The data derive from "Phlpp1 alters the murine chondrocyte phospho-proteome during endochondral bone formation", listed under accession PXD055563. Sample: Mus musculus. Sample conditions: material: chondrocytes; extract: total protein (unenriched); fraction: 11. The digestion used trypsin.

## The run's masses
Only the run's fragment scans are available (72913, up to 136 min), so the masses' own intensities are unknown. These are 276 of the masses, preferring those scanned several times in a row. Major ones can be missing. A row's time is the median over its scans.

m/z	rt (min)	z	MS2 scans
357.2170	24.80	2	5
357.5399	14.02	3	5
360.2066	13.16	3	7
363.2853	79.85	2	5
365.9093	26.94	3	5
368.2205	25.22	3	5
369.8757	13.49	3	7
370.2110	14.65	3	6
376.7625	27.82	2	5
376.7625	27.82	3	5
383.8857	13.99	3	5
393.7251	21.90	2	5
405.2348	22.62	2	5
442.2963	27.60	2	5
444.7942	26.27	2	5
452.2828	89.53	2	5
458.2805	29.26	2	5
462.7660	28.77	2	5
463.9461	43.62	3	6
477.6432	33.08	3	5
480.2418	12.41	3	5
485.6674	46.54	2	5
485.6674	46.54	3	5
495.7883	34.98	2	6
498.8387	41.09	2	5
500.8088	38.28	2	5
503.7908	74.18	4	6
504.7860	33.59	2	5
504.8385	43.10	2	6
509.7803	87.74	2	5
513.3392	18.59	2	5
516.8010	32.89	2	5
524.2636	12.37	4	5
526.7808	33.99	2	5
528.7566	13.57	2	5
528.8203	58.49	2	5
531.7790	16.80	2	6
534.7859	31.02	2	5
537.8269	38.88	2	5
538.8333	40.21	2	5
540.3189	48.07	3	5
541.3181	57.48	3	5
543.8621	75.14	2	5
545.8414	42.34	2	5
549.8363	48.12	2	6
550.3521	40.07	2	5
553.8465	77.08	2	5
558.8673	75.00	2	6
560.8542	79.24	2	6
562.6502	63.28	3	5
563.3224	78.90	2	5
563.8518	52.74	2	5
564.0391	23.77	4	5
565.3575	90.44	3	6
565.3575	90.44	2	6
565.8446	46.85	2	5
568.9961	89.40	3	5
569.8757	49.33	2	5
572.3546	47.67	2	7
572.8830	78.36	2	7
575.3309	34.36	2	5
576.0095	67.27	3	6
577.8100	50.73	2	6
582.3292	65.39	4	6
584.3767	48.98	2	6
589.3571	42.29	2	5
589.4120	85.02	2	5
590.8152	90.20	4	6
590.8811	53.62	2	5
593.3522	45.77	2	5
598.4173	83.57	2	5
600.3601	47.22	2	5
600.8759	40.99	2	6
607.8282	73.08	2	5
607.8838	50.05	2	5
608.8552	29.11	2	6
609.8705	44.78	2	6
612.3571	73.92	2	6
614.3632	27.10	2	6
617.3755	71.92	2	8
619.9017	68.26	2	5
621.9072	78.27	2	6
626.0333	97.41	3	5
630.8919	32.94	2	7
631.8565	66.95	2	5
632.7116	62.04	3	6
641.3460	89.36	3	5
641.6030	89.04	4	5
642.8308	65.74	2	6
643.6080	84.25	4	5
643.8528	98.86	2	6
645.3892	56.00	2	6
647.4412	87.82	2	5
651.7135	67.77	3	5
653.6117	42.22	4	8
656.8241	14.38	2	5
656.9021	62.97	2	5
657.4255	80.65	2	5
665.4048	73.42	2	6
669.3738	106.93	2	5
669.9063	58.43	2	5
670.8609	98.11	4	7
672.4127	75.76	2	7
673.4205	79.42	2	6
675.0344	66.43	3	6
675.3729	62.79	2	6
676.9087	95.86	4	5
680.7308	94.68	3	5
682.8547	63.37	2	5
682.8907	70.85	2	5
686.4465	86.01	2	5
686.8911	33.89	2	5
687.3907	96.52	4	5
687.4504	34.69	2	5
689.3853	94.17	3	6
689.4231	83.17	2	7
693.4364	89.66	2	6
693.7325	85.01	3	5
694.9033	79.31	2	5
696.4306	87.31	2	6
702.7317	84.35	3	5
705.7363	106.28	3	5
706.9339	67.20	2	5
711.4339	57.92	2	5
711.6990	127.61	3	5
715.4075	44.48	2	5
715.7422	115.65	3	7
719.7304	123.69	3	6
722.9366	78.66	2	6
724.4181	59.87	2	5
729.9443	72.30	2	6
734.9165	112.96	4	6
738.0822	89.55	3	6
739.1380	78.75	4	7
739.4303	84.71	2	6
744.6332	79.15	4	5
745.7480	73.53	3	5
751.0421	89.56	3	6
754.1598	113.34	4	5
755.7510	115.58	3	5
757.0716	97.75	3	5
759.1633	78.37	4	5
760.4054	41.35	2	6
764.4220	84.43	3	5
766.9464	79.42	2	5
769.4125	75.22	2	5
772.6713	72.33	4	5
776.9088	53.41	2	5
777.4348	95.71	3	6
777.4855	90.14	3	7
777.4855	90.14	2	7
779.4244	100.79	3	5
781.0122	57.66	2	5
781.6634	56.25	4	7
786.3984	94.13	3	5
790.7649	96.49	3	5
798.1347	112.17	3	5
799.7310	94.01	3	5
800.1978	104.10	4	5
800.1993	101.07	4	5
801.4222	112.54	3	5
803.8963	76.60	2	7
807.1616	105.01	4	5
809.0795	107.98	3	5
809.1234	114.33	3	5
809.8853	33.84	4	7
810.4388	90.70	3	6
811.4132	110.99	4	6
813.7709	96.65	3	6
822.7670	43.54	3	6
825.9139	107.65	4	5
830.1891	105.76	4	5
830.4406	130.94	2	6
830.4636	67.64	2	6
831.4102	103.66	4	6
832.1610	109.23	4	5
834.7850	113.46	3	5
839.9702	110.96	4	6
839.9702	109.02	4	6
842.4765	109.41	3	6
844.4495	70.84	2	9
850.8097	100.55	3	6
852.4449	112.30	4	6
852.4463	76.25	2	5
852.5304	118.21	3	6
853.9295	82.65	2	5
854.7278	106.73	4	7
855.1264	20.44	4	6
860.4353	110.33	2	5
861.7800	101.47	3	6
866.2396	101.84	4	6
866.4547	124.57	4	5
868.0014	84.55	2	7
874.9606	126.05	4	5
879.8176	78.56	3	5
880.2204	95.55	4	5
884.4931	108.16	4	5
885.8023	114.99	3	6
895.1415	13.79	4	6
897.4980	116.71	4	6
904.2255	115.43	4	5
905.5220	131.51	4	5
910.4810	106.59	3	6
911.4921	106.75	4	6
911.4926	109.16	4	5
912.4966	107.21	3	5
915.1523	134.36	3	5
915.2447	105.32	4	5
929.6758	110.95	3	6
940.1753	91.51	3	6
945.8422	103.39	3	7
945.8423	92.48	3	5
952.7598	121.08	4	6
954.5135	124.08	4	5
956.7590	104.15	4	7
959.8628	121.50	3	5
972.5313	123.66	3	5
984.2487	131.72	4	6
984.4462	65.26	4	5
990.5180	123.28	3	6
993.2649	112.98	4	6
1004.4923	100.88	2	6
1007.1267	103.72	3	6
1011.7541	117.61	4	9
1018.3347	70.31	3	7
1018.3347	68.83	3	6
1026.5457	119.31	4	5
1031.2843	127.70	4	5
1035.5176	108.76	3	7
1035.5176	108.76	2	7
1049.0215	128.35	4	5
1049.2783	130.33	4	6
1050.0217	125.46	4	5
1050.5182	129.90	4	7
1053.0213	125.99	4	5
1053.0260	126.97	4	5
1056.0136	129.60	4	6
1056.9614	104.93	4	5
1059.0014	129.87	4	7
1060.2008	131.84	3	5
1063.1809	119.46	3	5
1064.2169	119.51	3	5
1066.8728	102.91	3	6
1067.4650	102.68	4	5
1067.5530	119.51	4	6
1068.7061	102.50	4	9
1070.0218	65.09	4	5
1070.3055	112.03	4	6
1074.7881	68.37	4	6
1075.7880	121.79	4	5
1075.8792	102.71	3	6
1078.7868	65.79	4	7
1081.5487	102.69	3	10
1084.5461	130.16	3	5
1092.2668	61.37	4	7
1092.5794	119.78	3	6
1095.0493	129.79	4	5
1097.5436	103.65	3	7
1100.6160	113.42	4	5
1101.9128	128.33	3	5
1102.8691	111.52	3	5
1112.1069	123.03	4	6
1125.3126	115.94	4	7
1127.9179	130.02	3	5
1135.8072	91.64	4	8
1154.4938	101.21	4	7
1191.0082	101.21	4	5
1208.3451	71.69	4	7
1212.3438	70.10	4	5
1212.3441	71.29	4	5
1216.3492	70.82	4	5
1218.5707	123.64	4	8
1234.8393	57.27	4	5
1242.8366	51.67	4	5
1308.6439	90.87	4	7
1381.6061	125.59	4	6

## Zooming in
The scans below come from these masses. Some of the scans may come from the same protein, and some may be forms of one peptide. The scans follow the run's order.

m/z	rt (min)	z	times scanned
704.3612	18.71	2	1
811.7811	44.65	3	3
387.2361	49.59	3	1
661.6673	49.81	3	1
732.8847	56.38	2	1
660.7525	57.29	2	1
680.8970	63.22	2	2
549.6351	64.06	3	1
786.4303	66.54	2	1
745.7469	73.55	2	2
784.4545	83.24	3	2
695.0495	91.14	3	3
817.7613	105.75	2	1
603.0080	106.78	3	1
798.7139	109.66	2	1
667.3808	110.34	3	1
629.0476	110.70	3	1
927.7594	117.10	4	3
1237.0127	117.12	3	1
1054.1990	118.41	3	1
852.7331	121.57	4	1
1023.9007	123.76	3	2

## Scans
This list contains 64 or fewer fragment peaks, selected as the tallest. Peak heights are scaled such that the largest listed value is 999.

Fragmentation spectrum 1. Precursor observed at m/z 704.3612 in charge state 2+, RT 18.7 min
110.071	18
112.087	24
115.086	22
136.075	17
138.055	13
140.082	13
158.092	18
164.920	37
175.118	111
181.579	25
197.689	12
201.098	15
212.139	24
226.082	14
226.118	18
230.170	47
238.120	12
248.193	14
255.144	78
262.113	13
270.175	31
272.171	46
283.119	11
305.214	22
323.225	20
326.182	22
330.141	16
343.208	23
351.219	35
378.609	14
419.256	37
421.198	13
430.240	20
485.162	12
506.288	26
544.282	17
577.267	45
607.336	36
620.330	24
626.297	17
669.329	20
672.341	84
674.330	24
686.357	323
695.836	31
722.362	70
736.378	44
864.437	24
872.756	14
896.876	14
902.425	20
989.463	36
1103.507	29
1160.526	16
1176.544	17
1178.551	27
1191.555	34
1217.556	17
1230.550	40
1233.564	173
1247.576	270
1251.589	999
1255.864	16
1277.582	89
What each peak is: immonium R-NH3 (112.087), y(1)-NH3 (158.092), y(1) (175.118), y(2)-NH3 (255.144), y(2) (272.171), cleaved tag (305.214), y(3)-NH3 (326.182), y(3) (343.208), b(1) (419.256), y(4) (430.240), b(2) (506.288), y(5) (544.282), b(3) (607.336), y(6) (672.341), b(4) (736.378), b(5) (864.437), y(8) (902.425), y(9) (989.463)
Sequence: [TMTpro]-NSTEQNSAPR
Estimated confidence: confident, 99%

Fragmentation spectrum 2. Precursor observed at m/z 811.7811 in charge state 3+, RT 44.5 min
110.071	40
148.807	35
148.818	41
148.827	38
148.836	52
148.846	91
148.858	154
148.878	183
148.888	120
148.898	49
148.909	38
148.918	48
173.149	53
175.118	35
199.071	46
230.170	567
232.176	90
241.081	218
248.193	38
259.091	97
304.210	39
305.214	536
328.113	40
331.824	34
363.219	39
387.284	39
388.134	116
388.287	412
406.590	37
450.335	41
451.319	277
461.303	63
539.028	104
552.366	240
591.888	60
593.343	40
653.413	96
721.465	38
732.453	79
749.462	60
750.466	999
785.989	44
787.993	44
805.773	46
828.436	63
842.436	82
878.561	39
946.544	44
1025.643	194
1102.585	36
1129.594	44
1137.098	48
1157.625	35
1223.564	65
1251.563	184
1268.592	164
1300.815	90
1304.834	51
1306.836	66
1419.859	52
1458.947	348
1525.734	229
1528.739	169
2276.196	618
What each peak is: b(2)-H2O (241.081), b(2) (259.091), cleaved tag (305.214), b(3) (388.134), y(1) (451.319), y(2) (552.366), y(5) 2+ (591.888), y(3) (653.413), y(4)-H2O (732.453), y(4) (750.466), prec-H2O 3+ (805.773), b(9) 2+ (842.436), a(8) (1223.564), b(8) (1251.563)
Sequence: [Acetyl]-SEESNDDK[TMTpro]K[TMTpro]PTTK[TMTpro]
Estimated confidence: confident, 99%

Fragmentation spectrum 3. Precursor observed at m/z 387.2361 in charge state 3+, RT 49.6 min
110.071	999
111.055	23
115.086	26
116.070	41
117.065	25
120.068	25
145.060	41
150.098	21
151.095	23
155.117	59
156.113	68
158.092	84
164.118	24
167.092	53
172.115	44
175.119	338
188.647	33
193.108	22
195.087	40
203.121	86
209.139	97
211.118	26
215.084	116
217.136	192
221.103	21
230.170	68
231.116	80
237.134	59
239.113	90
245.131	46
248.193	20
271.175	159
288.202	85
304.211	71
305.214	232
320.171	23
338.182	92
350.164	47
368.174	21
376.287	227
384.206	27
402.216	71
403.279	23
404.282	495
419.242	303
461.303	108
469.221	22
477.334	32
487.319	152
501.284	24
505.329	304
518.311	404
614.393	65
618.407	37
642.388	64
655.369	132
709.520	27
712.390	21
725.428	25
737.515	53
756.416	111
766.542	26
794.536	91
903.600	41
What each peak is: immonium H (110.071), y(1)-NH3 (158.092), y(1) (175.119), int(VM-CO) (203.121), int(HV-CO) (209.139), int(TH-CO) (211.118), int(MI-CO) (217.136), int(TH-H2O) (221.103), int(VM) (231.116), int(HV) (237.134), int(TH) (239.113), int(MI) (245.131), y(2)-NH3 (271.175), y(2) (288.202), cleaved tag (305.214), int(THV-H2O) (320.171), int(THV) (338.182), int(HVM) (368.174), a(1) (376.287), y(3)-NH3 (402.216), b(1) (404.282), y(3) (419.242), int(THVM) (469.221), a(2) (477.334), b(2)-H2O (487.319), y(4)-NH3 (501.284), b(2) (505.329), y(4) (518.311), a(3) (614.393), b(3) (642.388), y(5) (655.369), y(6) (756.416)
Sequence: [TMTpro]-VTHVMIR
Estimated confidence: confident, 99%

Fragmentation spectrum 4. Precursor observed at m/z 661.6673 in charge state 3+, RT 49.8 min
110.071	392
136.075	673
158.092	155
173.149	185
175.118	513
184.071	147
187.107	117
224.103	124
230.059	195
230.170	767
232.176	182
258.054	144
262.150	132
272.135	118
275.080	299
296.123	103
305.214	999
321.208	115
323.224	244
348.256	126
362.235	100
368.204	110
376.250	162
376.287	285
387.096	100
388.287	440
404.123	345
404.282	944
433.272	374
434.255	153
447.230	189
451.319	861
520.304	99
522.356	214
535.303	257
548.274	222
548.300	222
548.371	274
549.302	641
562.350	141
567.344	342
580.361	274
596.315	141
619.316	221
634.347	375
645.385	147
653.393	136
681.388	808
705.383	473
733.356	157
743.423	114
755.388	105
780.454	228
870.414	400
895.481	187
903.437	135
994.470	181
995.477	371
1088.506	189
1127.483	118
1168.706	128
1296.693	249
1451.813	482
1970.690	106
What each peak is: immonium Y (136.075), y(1)-NH3 (158.092), y(1) (175.118), y(2) (262.150), cleaved tag (305.214), a(1) (376.287), b(1) (404.282), y(4) (447.230), y(5) (548.274), b(2) (567.344), y(6) (619.316), a(3) (653.393), b(3) (681.388), y(7) (733.356), b(4) (780.454), b(5) (895.481), y(11) (1088.506)
Sequence: [TMTpro]-VYNVDGPSNNATGQSR
Estimated confidence: confident, 99%

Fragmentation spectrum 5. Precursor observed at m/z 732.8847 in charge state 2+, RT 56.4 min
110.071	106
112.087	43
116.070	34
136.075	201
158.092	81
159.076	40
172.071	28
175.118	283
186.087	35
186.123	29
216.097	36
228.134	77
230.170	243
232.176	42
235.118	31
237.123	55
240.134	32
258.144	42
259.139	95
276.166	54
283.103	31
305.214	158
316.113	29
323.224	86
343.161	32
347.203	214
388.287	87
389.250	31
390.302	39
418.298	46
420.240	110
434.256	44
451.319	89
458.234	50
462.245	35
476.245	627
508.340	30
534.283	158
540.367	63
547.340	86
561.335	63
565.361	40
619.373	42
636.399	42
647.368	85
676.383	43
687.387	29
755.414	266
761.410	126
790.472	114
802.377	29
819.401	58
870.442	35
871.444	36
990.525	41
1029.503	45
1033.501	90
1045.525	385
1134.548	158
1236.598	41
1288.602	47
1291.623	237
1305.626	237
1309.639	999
What each peak is: immonium R-NH3 (112.087), y(1)-NH3 (158.092), y(1) (175.118), y(2)-NH3 (259.139), y(2) (276.166), cleaved tag (305.214), int(DEA) (316.113), int(NID) (343.161), y(3) (347.203), b(1) (420.240), y(4)-H2O (458.234), y(4) (476.245), b(2) (534.283), a(3) (619.373), b(3) (647.368), b(4) (761.410), y(9) (1045.525)
Sequence: [TMTpro]-DNINIDEATR
Estimated confidence: confident, 99%

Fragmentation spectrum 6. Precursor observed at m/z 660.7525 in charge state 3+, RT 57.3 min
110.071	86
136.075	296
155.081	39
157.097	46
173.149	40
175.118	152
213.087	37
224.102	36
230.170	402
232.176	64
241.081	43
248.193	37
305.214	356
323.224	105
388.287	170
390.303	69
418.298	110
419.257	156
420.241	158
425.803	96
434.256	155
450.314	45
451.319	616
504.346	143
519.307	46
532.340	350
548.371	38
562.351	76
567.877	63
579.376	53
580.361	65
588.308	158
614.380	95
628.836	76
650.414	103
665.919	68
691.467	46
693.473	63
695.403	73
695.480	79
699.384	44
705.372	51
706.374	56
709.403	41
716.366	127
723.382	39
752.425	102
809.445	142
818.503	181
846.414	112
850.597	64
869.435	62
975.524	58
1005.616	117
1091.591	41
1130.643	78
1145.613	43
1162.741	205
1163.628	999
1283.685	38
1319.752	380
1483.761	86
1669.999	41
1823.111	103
What each peak is: cleaved tag (305.214), a(1) (390.303), b(1) (418.298), b(2) 2+ (425.803), y(1) (451.319), y(2)-NH3 (562.351), y(2) (579.376), y(3) (650.414), b(7) 2+ (665.919), y(5) (818.503), b(2) (850.597), y(8) (1130.643), b(5) (1162.741)
Sequence: [TMTpro]-LK[TMTpro]PTNPAAQK[TMTpro]
Estimated confidence: confident, 99%

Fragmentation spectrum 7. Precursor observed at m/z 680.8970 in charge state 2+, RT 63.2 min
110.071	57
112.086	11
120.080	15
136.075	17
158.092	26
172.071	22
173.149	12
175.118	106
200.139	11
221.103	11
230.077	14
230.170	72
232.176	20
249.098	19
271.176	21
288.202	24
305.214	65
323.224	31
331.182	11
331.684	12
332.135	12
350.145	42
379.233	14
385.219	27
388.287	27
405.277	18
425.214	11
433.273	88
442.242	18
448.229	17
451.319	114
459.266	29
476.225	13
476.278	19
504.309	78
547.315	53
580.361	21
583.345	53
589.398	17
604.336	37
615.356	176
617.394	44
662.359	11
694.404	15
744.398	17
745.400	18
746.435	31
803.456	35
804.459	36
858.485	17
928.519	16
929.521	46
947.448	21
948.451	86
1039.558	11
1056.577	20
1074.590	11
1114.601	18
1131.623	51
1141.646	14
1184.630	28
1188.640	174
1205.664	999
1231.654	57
What each peak is: immonium R-NH3 (112.086), y(1)-NH3 (158.092), y(1) (175.118), y(2)-NH3 (271.176), y(2) (288.202), cleaved tag (305.214), y(3)-NH3 (385.219), a(1) (405.277), b(1) (433.273), y(4)-NH3 (442.242), y(4) (459.266), b(2) (504.309), a(3) (589.398), y(6) (615.356), b(3) (617.394), y(7) (744.398), b(4) (746.435), b(5) (803.456), y(9) (928.519)
Sequence: [TMTpro]-QAIEGVGNLR
Estimated confidence: confident, 99%

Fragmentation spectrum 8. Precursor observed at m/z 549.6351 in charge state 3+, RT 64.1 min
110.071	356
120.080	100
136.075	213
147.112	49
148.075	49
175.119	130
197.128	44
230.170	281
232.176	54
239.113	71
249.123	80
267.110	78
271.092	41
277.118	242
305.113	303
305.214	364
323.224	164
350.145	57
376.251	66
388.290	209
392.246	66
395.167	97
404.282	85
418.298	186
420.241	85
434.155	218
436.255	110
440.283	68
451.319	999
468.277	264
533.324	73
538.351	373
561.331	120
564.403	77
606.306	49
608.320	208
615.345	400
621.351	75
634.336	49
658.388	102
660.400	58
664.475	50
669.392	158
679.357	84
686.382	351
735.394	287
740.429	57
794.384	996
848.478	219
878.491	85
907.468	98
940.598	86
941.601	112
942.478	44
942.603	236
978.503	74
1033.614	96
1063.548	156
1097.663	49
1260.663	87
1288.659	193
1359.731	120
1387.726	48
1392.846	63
What each peak is: cleaved tag (305.214), b(1) (392.246), y(1) (451.319), y(2) (538.351), b(3) (608.320), y(3) (669.392), b(4) (679.357), y(4) (740.429), b(5) (794.384), b(6) (907.468), b(7) (978.503)
Sequence: [TMTpro]-STDADLAMSK[TMTpro]
Estimated confidence: confident, 99%

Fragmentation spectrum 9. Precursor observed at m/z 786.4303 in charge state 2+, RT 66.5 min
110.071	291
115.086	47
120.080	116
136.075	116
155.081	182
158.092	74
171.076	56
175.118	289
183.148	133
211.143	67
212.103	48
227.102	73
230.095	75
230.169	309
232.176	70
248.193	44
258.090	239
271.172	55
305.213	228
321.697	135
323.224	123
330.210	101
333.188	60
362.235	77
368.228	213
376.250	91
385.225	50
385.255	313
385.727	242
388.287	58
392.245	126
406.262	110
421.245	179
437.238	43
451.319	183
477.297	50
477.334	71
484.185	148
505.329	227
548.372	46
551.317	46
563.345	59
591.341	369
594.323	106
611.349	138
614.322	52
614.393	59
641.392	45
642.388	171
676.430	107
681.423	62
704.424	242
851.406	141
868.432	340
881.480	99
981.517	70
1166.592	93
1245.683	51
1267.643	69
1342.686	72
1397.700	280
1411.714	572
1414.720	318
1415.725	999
What each peak is: y(1)-NH3 (158.092), y(1) (175.118), cleaved tag (305.213), y(3)-NH3 (368.228), y(3) (385.255), b(1) (406.262), int(PEPI) (437.238), b(2) (477.297), int(PC[Carbamidomethyl]PE) (484.185), a(3) (563.345), b(3) (591.341), y(5)-NH3 (594.323), y(5) (611.349), a(4) (676.430), b(4) (704.424), y(7)-NH3 (851.406), y(7) (868.432), y(8) (981.517), y(10) (1166.592)
Sequence: [TMTpro]-TANIPC[Carbamidomethyl]PEPIR
Estimated confidence: confident, 99%

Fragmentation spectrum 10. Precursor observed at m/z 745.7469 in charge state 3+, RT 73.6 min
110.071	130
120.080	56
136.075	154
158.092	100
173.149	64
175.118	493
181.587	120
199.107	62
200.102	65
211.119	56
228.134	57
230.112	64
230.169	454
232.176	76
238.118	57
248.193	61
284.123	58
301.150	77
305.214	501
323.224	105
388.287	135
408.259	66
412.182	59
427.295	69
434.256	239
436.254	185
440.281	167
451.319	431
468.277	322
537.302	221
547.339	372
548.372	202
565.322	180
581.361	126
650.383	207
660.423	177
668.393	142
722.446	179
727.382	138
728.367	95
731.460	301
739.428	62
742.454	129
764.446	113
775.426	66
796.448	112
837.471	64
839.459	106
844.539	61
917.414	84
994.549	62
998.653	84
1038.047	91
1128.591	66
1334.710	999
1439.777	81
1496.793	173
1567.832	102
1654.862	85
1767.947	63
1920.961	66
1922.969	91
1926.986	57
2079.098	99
What each peak is: immonium Y (136.075), y(1)-NH3 (158.092), y(1) (175.118), cleaved tag (305.214), a(1) (440.281), b(1) (468.277), b(2) (581.361), b(3)-H2O (650.383), b(3) (668.393), y(3) (722.446), b(4) (739.428), b(5) (796.448), y(4) (837.471), int(QYDK[TMTpro]) (839.459), b(7) (994.549), y(6) (1128.591), y(9) (1439.777), y(10) (1496.793), y(11) (1567.832), y(12) (1654.862), y(13) (1767.947)
Sequence: [TMTpro]-YLSAGPTLQYDK[TMTpro]DR
Estimated confidence: confident, 99%

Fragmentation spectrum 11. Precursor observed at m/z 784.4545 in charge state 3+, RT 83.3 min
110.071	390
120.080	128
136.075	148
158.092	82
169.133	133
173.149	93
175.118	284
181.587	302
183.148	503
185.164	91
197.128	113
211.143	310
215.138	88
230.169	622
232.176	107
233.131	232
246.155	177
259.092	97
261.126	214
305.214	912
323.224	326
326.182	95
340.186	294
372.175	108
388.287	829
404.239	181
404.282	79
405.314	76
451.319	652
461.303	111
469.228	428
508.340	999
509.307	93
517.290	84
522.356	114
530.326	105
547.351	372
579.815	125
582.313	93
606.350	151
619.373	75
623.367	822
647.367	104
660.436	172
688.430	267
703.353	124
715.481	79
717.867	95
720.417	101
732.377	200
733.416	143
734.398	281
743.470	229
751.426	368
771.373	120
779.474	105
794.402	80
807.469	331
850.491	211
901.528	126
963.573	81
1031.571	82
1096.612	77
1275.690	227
What each peak is: -
Sequence: not identified

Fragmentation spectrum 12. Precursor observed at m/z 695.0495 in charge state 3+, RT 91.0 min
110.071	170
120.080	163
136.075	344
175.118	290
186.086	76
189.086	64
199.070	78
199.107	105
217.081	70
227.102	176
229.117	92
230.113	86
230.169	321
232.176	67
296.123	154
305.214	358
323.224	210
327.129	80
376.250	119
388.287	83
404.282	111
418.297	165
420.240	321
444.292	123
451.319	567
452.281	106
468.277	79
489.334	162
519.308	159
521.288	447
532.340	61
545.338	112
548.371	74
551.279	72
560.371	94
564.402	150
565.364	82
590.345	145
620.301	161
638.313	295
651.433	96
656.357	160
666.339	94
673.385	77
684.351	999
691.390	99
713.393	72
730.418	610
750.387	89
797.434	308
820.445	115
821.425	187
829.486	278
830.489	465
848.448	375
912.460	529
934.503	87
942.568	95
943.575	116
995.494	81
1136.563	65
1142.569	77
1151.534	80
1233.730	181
What each peak is: immonium Y (136.075), y(1) (175.118), int(GQ) (186.086), int(DT-CO) (189.086), int(DT-H2O) (199.070), int(DT) (217.081), int(LD) (229.117), int(TQ) (230.113), cleaved tag (305.214), b(1) (420.240), y(4) (444.292), b(2) (521.288), y(5) (545.338), a(3) (656.357), b(3)-H2O (666.339), b(3) (684.351), y(13)-H2O 2+ (691.390), y(7)-NH3 (713.393), y(7) (730.418), b(4) (797.434), y(8) (829.486), b(5) (912.460), y(9) (942.568), b(6)-H2O (995.494)
Sequence: [TMTpro]-DTYLDTQIVGQTGVIR
Estimated confidence: confident, 99%

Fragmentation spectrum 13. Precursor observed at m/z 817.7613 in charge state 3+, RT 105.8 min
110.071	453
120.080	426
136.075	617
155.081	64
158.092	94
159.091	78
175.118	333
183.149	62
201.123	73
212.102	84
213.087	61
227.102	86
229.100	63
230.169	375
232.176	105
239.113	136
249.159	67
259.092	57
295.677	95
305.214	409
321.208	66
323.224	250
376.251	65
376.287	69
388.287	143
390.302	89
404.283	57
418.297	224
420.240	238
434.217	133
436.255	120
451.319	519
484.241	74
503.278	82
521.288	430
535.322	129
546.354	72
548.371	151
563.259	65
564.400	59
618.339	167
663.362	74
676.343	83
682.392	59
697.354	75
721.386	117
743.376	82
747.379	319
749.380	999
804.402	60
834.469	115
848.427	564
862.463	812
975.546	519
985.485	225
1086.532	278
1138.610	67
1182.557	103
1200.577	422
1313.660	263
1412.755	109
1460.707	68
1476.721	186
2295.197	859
What each peak is: immonium H (110.071), immonium Y (136.075), y(1)-NH3 (158.092), y(1) (175.118), int(PM) (229.100), int(TH) (239.113), cleaved tag (305.214), b(1) (420.240), y(3) (434.217), y(8)-H2O 2+ (484.241), b(2)-H2O (503.278), b(2) (521.288), y(4) (563.259), b(3) (618.339), y(5) (676.343), a(4) (721.386), y(6) (747.379), b(4) (749.380), a(5) (834.469), y(7) (848.427), b(5) (862.463), b(6) (975.546), y(8) (985.485), y(9) (1086.532), b(7) (1138.610), y(10)-H2O (1182.557), y(10) (1200.577), y(11) (1313.660), y(12) (1476.721)
Sequence: [TMTpro]-DTPMLLYLNTHTALEQMR
Estimated confidence: confident, 99%

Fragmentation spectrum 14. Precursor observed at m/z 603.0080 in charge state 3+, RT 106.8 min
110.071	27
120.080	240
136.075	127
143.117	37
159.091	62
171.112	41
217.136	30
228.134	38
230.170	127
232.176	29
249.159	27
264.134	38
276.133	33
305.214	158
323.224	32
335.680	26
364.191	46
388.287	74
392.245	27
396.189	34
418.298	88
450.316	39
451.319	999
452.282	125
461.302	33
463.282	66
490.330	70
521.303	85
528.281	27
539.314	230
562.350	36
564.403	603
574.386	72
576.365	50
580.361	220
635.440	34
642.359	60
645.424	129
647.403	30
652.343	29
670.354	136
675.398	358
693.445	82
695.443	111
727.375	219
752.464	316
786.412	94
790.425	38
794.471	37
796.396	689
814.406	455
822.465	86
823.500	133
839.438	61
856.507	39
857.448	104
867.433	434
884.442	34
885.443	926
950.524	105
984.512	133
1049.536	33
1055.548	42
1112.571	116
What each peak is: immonium F (120.080), int(AV-CO) (143.117), int(AV) (171.112), int(VAG) (228.134), cleaved tag (305.214), y(1) (451.319), b(1) (452.282), b(2)-H2O (521.303), b(2) (539.314), y(2) (564.403), a(3) (642.359), b(3)-H2O (652.343), b(3) (670.354), y(3) (695.443), b(4) (727.375), y(4) (752.464), a(5) (786.412), b(5)-H2O (796.396), b(5) (814.406), y(5) (823.500), a(6) (857.448), b(6)-H2O (867.433), b(6) (885.443), b(7) (984.512), b(8) (1055.548), b(9) (1112.571)
Sequence: [TMTpro]-FSMGSAVAGMLK[TMTpro]
Estimated confidence: confident, 99%

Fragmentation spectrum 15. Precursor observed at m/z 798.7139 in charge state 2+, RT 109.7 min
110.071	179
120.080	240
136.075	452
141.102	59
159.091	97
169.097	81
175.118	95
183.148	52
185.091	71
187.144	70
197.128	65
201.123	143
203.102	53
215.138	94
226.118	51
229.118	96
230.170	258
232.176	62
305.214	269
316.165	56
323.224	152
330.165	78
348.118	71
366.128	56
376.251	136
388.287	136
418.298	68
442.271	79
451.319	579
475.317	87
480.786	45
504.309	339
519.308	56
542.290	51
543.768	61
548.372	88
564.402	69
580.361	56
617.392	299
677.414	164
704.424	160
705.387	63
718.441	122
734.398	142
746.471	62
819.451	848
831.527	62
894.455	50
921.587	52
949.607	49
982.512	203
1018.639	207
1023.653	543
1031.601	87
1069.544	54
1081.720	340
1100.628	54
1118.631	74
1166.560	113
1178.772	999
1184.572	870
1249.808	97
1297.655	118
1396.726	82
What each peak is: -
Sequence: none found
Part of the spectrum fits: [TMTpro]-VSVQLEASPAFLAVPEK[TMTpro] (3+, m/z 798.47): y(1) (451.319), y(2) (580.361), y(3) (677.414), b(4) (718.441), b(5) (831.527), b(7) (1031.601), b(8) (1118.631)

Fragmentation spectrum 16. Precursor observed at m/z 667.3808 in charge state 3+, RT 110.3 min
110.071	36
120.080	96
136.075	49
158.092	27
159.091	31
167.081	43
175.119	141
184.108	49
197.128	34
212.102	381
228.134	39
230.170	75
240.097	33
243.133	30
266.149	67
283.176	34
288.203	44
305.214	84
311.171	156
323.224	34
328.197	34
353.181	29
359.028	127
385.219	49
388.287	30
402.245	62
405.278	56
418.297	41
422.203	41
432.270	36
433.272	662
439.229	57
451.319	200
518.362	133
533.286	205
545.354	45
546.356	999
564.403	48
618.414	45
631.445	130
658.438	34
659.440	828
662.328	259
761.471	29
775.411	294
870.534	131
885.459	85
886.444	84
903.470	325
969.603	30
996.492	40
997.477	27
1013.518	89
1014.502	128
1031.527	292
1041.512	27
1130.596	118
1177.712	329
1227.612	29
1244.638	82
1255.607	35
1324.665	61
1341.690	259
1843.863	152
What each peak is: y(1)-NH3 (158.092), y(1) (175.119), int(PN-CO) (184.108), int(PN) (212.102), int(VQ) (228.134), int(LE) (243.133), y(2) (288.203), cleaved tag (305.214), int(PNV) (311.171), y(3)-NH3 (385.219), y(3) (402.245), a(1) (405.278), b(1) (433.272), int(PNVQ) (439.229), a(2) (518.362), y(4) (533.286), b(2) (546.356), a(3) (631.445), b(3) (659.440), y(5) (662.328), y(6) (775.411), b(5) (870.534), y(7)-H2O (885.459), y(7)-NH3 (886.444), y(7) (903.470), b(6) (969.603), y(8)-H2O (1013.518), y(8)-NH3 (1014.502), y(8) (1031.527), y(9) (1130.596), y(10)-NH3 (1227.612), y(10) (1244.638), y(11)-NH3 (1324.665), y(11) (1341.690)
Sequence: [TMTpro]-QLIPNVQQLEMNLR
Estimated confidence: confident, 99%

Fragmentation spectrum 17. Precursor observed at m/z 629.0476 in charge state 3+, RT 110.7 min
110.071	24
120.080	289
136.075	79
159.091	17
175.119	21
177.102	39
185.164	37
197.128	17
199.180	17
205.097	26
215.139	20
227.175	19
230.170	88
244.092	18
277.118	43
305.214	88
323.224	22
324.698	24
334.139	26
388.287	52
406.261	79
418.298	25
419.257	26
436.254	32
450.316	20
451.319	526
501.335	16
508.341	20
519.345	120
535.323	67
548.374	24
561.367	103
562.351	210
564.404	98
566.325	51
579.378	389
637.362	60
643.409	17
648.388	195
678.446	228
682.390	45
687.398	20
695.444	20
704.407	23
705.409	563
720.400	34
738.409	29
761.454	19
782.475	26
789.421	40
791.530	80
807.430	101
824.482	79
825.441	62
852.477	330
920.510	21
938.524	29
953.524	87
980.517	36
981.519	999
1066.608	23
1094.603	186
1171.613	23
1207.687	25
What each peak is: immonium F (120.080), int(GF-CO) (177.102), int(IL-CO) (199.180), int(GF) (205.097), int(IL) (227.175), int(FE) (277.118), cleaved tag (305.214), int(EGF) (334.139), b(1) (406.261), y(1) (451.319), b(2)-H2O (501.335), b(2) (519.345), y(2)-H2O (561.367), y(2)-NH3 (562.351), y(2) (579.378), b(3) (648.388), y(3) (678.446), b(4)-H2O (687.398), b(4) (705.409), y(4) (791.530), a(5) (824.482), b(5) (852.477), a(6) (953.524), b(6) (981.519), a(7) (1066.608), b(7) (1094.603), b(8) (1207.687)
Sequence: [TMTpro]-TIEGFEILVQK[TMTpro]
Estimated confidence: confident, 99%

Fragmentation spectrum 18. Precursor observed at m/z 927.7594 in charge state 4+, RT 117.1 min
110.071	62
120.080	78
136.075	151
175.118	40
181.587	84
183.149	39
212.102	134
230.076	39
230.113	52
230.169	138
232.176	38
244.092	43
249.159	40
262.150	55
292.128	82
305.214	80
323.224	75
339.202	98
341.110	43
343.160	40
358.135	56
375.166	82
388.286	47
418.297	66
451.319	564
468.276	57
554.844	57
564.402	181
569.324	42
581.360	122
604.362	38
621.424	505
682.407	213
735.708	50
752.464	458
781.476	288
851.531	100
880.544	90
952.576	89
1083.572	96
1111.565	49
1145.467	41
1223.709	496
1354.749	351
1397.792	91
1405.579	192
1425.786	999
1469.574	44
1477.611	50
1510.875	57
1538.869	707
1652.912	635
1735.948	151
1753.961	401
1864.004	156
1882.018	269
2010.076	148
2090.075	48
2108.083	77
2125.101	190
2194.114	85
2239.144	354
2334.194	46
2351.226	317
What each peak is: immonium Y (136.075), int(TQ-H2O) (212.102), int(DN) (230.076), int(TQ) (230.113), int(QD) (244.092), int(YQ) (292.128), cleaved tag (305.214), int(DNI) (343.160), int(QDN) (358.135), b(1) (418.297), y(1) (451.319), y(6)-NH3 2+ (468.276), b(4) 2+ (554.844), y(2) (564.402), y(3) (621.424), y(4) (752.464), y(5) (851.531), y(6) (952.576), b(14)-NH3 2+ (1111.565), b(5) (1223.709), b(6) (1354.749), a(7) (1397.792), b(7) (1425.786), a(8) (1510.875), b(8) (1538.869), b(9) (1652.912), b(10)-H2O (1735.948), b(10) (1753.961), b(11)-H2O (1864.004), b(11) (1882.018), b(12) (2010.076), b(13)-NH3 (2108.083), b(13) (2125.101), b(14) (2239.144)
Sequence: [TMTpro]-LK[TMTpro]EEDMALNTQQDNILYQTVMGLK[TMTpro]
Estimated confidence: confident, 99%
Probably co-isolated: [TMTpro]-YTIVVSATASDAAPLQYLAPYSGC[Carbamidomethyl]SM[Oxidation]GEYFR (4+, m/z 927.95): y(1) (175.118), b(2) (569.324), b(3) (682.407), b(4) (781.476), b(5) (880.544), y(12) (1469.574)

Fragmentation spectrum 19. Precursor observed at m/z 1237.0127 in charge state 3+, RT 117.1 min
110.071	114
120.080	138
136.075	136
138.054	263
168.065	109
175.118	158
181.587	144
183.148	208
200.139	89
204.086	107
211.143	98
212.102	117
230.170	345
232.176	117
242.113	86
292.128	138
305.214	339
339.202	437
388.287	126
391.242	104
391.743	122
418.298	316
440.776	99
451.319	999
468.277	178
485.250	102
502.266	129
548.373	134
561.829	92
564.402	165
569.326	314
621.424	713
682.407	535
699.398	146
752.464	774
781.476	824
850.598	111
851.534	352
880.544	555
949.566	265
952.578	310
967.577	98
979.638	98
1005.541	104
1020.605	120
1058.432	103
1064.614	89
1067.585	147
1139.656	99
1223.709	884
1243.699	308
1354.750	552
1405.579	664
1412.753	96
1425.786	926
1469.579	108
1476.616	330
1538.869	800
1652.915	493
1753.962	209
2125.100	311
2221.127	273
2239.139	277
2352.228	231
What each peak is: immonium Y (136.075), int(YQ) (292.128), cleaved tag (305.214), b(1) (418.298), y(1) (451.319), y(6)-NH3 2+ (468.277), y(2) (564.402), y(3) (621.424), y(4) (752.464), b(2) (850.598), y(5) (851.534), y(6) (952.578), b(3) (979.638), b(12) 2+ (1005.541), b(5) (1223.709), y(8) (1243.699), b(6) (1354.750), b(7) (1425.786), b(8) (1538.869), b(9) (1652.915), b(10) (1753.962), b(13) (2125.100), b(14)-H2O (2221.127), b(14) (2239.139), b(15) (2352.228)
Sequence: [TMTpro]-LK[TMTpro]EEDMALNTQQDNILYQTVMGLK[TMTpro] isolated at M+1
Estimated confidence: confident, 99%

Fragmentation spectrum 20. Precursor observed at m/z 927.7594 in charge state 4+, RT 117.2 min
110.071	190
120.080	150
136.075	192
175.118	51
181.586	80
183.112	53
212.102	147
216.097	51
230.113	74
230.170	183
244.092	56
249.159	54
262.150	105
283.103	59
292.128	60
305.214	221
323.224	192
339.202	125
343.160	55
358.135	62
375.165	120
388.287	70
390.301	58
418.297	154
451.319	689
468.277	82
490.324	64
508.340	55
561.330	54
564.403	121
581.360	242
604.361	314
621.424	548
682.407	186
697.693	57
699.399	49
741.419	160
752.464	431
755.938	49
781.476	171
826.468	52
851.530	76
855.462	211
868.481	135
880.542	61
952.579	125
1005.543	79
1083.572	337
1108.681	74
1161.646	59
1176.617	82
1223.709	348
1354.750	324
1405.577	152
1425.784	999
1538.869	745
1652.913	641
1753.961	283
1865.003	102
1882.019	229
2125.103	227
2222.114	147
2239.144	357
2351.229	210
Same precursor as scan 18 and at about the same time. The peaks in common include that scan's b(13), b(14), y(1), y(2), y(3), y(4), y(5) and y(6).
What each peak is: immonium Y (136.075), int(TQ-H2O) (212.102), int(NT) (216.097), int(TQ) (230.113), int(QD) (244.092), int(YQ) (292.128), cleaved tag (305.214), int(DNI) (343.160), int(QDN) (358.135), a(1) (390.301), b(1) (418.297), y(1) (451.319), y(6)-NH3 2+ (468.277), b(3) 2+ (490.324), y(2) (564.403), y(3) (621.424), y(4) (752.464), y(5) (851.530), b(10)-H2O 2+ (868.481), y(6) (952.579), b(12) 2+ (1005.543), b(4) (1108.681), b(15) 2+ (1176.617), b(5) (1223.709), b(6) (1354.750), b(7) (1425.784), b(8) (1538.869), b(9) (1652.913), b(10) (1753.961), b(11)-NH3 (1865.003), b(11) (1882.019), b(13) (2125.103), b(14)-NH3 (2222.114), b(14) (2239.144)
Sequence: [TMTpro]-LK[TMTpro]EEDMALNTQQDNILYQTVMGLK[TMTpro]
Estimated confidence: confident, 99%

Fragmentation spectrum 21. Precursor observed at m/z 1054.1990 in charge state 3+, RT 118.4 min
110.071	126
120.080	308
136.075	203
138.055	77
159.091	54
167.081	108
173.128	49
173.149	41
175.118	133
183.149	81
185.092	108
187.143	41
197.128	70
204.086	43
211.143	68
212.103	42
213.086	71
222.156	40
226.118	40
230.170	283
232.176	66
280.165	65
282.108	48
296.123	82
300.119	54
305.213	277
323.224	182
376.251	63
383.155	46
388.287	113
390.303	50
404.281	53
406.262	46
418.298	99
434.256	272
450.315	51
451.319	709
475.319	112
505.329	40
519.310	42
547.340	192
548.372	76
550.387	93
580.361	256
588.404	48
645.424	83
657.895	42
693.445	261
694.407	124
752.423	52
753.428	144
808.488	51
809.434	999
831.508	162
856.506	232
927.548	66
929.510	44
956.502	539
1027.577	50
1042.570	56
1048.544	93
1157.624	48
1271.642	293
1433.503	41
What each peak is: immonium F (120.080), immonium Y (136.075), int(PS-H2O) (167.081), int(PS) (185.092), int(DP) (213.086), int(DPS-H2O) (282.108), int(DPS) (300.119), cleaved tag (305.213), a(1) (406.262), b(1) (434.256), y(1) (451.319), b(2) (547.340), y(2) (580.361), y(3) (693.445), b(3) (694.407), b(4) (809.434), y(4) (856.506), y(5) (927.548), b(5) (956.502), y(6) (1042.570), b(8) (1271.642)
Sequence: [TMTpro]-ELFDFVTDPSITADNM[Oxidation]DAYLEK[TMTpro] isolated at M+2
Estimated confidence: leaning, 75%
Lower-ranked matches: [TMTpro]-ELFDFVTDP[Oxidation]SITADNMDAYLEK[TMTpro] isolated at M+2, doubtful, 20%
These differ only in where the modification sits.

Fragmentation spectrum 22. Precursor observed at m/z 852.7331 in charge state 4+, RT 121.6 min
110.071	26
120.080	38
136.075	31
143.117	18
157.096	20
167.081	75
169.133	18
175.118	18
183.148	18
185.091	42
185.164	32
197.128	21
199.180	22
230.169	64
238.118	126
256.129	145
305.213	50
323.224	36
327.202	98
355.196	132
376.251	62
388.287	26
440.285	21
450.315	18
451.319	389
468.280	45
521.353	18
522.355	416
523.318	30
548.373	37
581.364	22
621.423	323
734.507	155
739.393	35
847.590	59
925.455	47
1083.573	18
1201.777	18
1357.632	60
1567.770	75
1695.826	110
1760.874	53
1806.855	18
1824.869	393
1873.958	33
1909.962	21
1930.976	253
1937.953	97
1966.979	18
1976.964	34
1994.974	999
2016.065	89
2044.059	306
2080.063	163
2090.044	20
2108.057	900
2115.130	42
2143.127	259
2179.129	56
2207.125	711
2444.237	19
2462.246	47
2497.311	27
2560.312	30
What each peak is: immonium F (120.080), int(PS-CO) (157.096), int(PS-H2O) (167.081), int(VP-CO) (169.133), int(PS) (185.091), int(VP) (197.128), int(PSA-H2O) (238.118), int(PSA) (256.129), cleaved tag (305.213), int(VPSA) (355.196), b(1) (376.251), y(1) (451.319), int(PSAVL) (468.280), y(2) (522.355), b(2) (523.318), int(PSAVLI) (581.364), y(3) (621.423), y(4) (734.507), b(4) (739.393), y(5) (847.590), b(6) (925.455), y(9) (1201.777), b(9) (1357.632), b(11) (1567.770), b(12) (1695.826), b(13)-CH4SO (1760.874), b(13)-H2O (1806.855), b(13) (1824.869), b(14)-CH4SO (1873.958), a(14) (1909.962), b(15)-CH4SO (1930.976), b(14) (1937.953), a(15) (1966.979), b(15)-H2O (1976.964), b(15) (1994.974), b(16)-CH4SO (2044.059), a(16) (2080.063), b(16)-H2O (2090.044), b(16) (2108.057), b(17)-CH4SO (2143.127), a(17) (2179.129), b(17) (2207.125), b(20)-H2O (2444.237), b(20) (2462.246), b(21)-CH4SO (2497.311)
Sequence: [TMTpro]-AFSEADM[Oxidation]ERPLQELGLVPSAVLIVAK[TMTpro]
Estimated confidence: confident, 99%

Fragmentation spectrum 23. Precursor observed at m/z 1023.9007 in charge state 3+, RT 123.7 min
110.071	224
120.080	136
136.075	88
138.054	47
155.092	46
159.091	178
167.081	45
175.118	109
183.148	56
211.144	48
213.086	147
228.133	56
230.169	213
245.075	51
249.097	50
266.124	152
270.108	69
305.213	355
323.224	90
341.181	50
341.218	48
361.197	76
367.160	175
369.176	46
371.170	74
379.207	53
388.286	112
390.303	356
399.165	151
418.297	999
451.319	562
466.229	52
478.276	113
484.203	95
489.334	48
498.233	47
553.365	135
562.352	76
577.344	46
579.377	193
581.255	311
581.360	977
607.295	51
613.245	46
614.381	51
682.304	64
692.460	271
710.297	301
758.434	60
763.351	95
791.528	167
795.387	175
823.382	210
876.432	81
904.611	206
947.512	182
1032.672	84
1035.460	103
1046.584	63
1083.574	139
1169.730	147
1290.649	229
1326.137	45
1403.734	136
What each peak is: immonium H (110.071), immonium Y (136.075), immonium W (159.091), int(IP-CO) (183.148), int(IP) (211.144), int(PD) (213.086), int(DE) (245.075), int(HQ) (266.124), int(PGD) (270.108), cleaved tag (305.213), int(QLV) (341.218), int(PPGD) (367.160), int(PGDV) (369.176), int(HQL) (379.207), a(1) (390.303), int(PDW) (399.165), b(1) (418.297), y(1) (451.319), int(PPGDV) (466.229), int(VHQL) (478.276), int(PGDVD) (484.203), int(PDWV) (498.233), a(2) (553.365), y(2)-NH3 (562.352), y(2) (579.377), int(PPGDVD) (581.255), b(2) (581.360), int(PGDVDE) (613.245), y(3) (692.460), int(PDWVHQ) (763.351), y(4) (791.528), y(5) (904.611), b(6) (947.512), y(6) (1032.672), b(7) (1046.584), y(7) (1169.730), b(9) (1290.649), b(10) (1403.734)
Sequence: [TMTpro]-LYPPGDVDEIPDWVHQLVIQK[TMTpro]
Estimated confidence: confident, 99%

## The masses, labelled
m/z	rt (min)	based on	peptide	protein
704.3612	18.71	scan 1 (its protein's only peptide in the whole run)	[TMTpro]-NSTEQNSAPR	Tiam2 (rests on one peptide)
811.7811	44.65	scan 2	[Acetyl]-SEESNDDK[TMTpro]K[TMTpro]PTTK[TMTpro]	Clp1
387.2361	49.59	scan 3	[TMTpro]-VTHVMIR	Ptpn11
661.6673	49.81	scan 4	[TMTpro]-VYNVDGPSNNATGQSR	Vangl1
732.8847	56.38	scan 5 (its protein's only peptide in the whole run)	[TMTpro]-DNINIDEATR	Rab32 (rests on one peptide)
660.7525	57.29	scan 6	[TMTpro]-LK[TMTpro]PTNPAAQK[TMTpro]	Nup98
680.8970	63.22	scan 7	[TMTpro]-QAIEGVGNLR	Supt5h
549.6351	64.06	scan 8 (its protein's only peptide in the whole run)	[TMTpro]-STDADLAMSK[TMTpro]	Bin3 (rests on one peptide)
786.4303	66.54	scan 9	[TMTpro]-TANIPC[Carbamidomethyl]PEPIR	Riok1
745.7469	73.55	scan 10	[TMTpro]-YLSAGPTLQYDK[TMTpro]DR	Vangl1
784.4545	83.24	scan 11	unlabelled	-
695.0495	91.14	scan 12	[TMTpro]-DTYLDTQIVGQTGVIR	Supt5h
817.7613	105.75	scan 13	[TMTpro]-DTPMLLYLNTHTALEQMR	Clp1
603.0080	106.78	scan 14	[TMTpro]-FSMGSAVAGMLK[TMTpro]	Acad9
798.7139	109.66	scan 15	unlabelled	-
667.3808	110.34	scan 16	[TMTpro]-QLIPNVQQLEMNLR	Rraga (or a close relative)
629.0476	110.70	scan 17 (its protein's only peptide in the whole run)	[TMTpro]-TIEGFEILVQK[TMTpro]	Mtm1 (rests on one peptide)
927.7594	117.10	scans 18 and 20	[TMTpro]-LK[TMTpro]EEDMALNTQQDNILYQTVMGLK[TMTpro]	Riok1
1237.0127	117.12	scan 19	[TMTpro]-LK[TMTpro]EEDMALNTQQDNILYQTVMGLK[TMTpro] isolated at M+1	Riok1
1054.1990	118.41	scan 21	[TMTpro]-ELFDFVTDPSITADNM[Oxidation]DAYLEK[TMTpro] isolated at M+2 (site uncertain)	Riok1
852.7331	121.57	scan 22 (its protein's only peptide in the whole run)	[TMTpro]-AFSEADM[Oxidation]ERPLQELGLVPSAVLIVAK[TMTpro]	Ubxn1 (rests on one peptide)
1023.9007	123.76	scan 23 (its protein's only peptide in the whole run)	[TMTpro]-LYPPGDVDEIPDWVHQLVIQK[TMTpro]	Alkbh5 (rests on one peptide)

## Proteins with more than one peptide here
- Scans 2 and 13: 2 peptides of Polyribonucleotide 5'-hydroxyl-kinase Clp1 (Clp1, Q99LI9). These scans cover residues 2-14 and 87-104 of its 425 residues.
- Scans 4 and 10: 2 peptides of Vang-like protein 1 (Vangl1, Q80Z96). These scans cover residues 313-328 and 446-459 of its 526 residues.
- Scans 7 and 12: 2 peptides of Transcription elongation factor SPT5 (Supt5h, O55201). These scans cover residues 235-244 and 984-999 of its 1082 residues.
- Scans 9, 18, 19, 20 and 21: 3 peptides of Serine/threonine-protein kinase RIO1 (Riok1, Q922Q2). These scans cover residues 258-268, 379-400 and 449-472 of its 567 residues.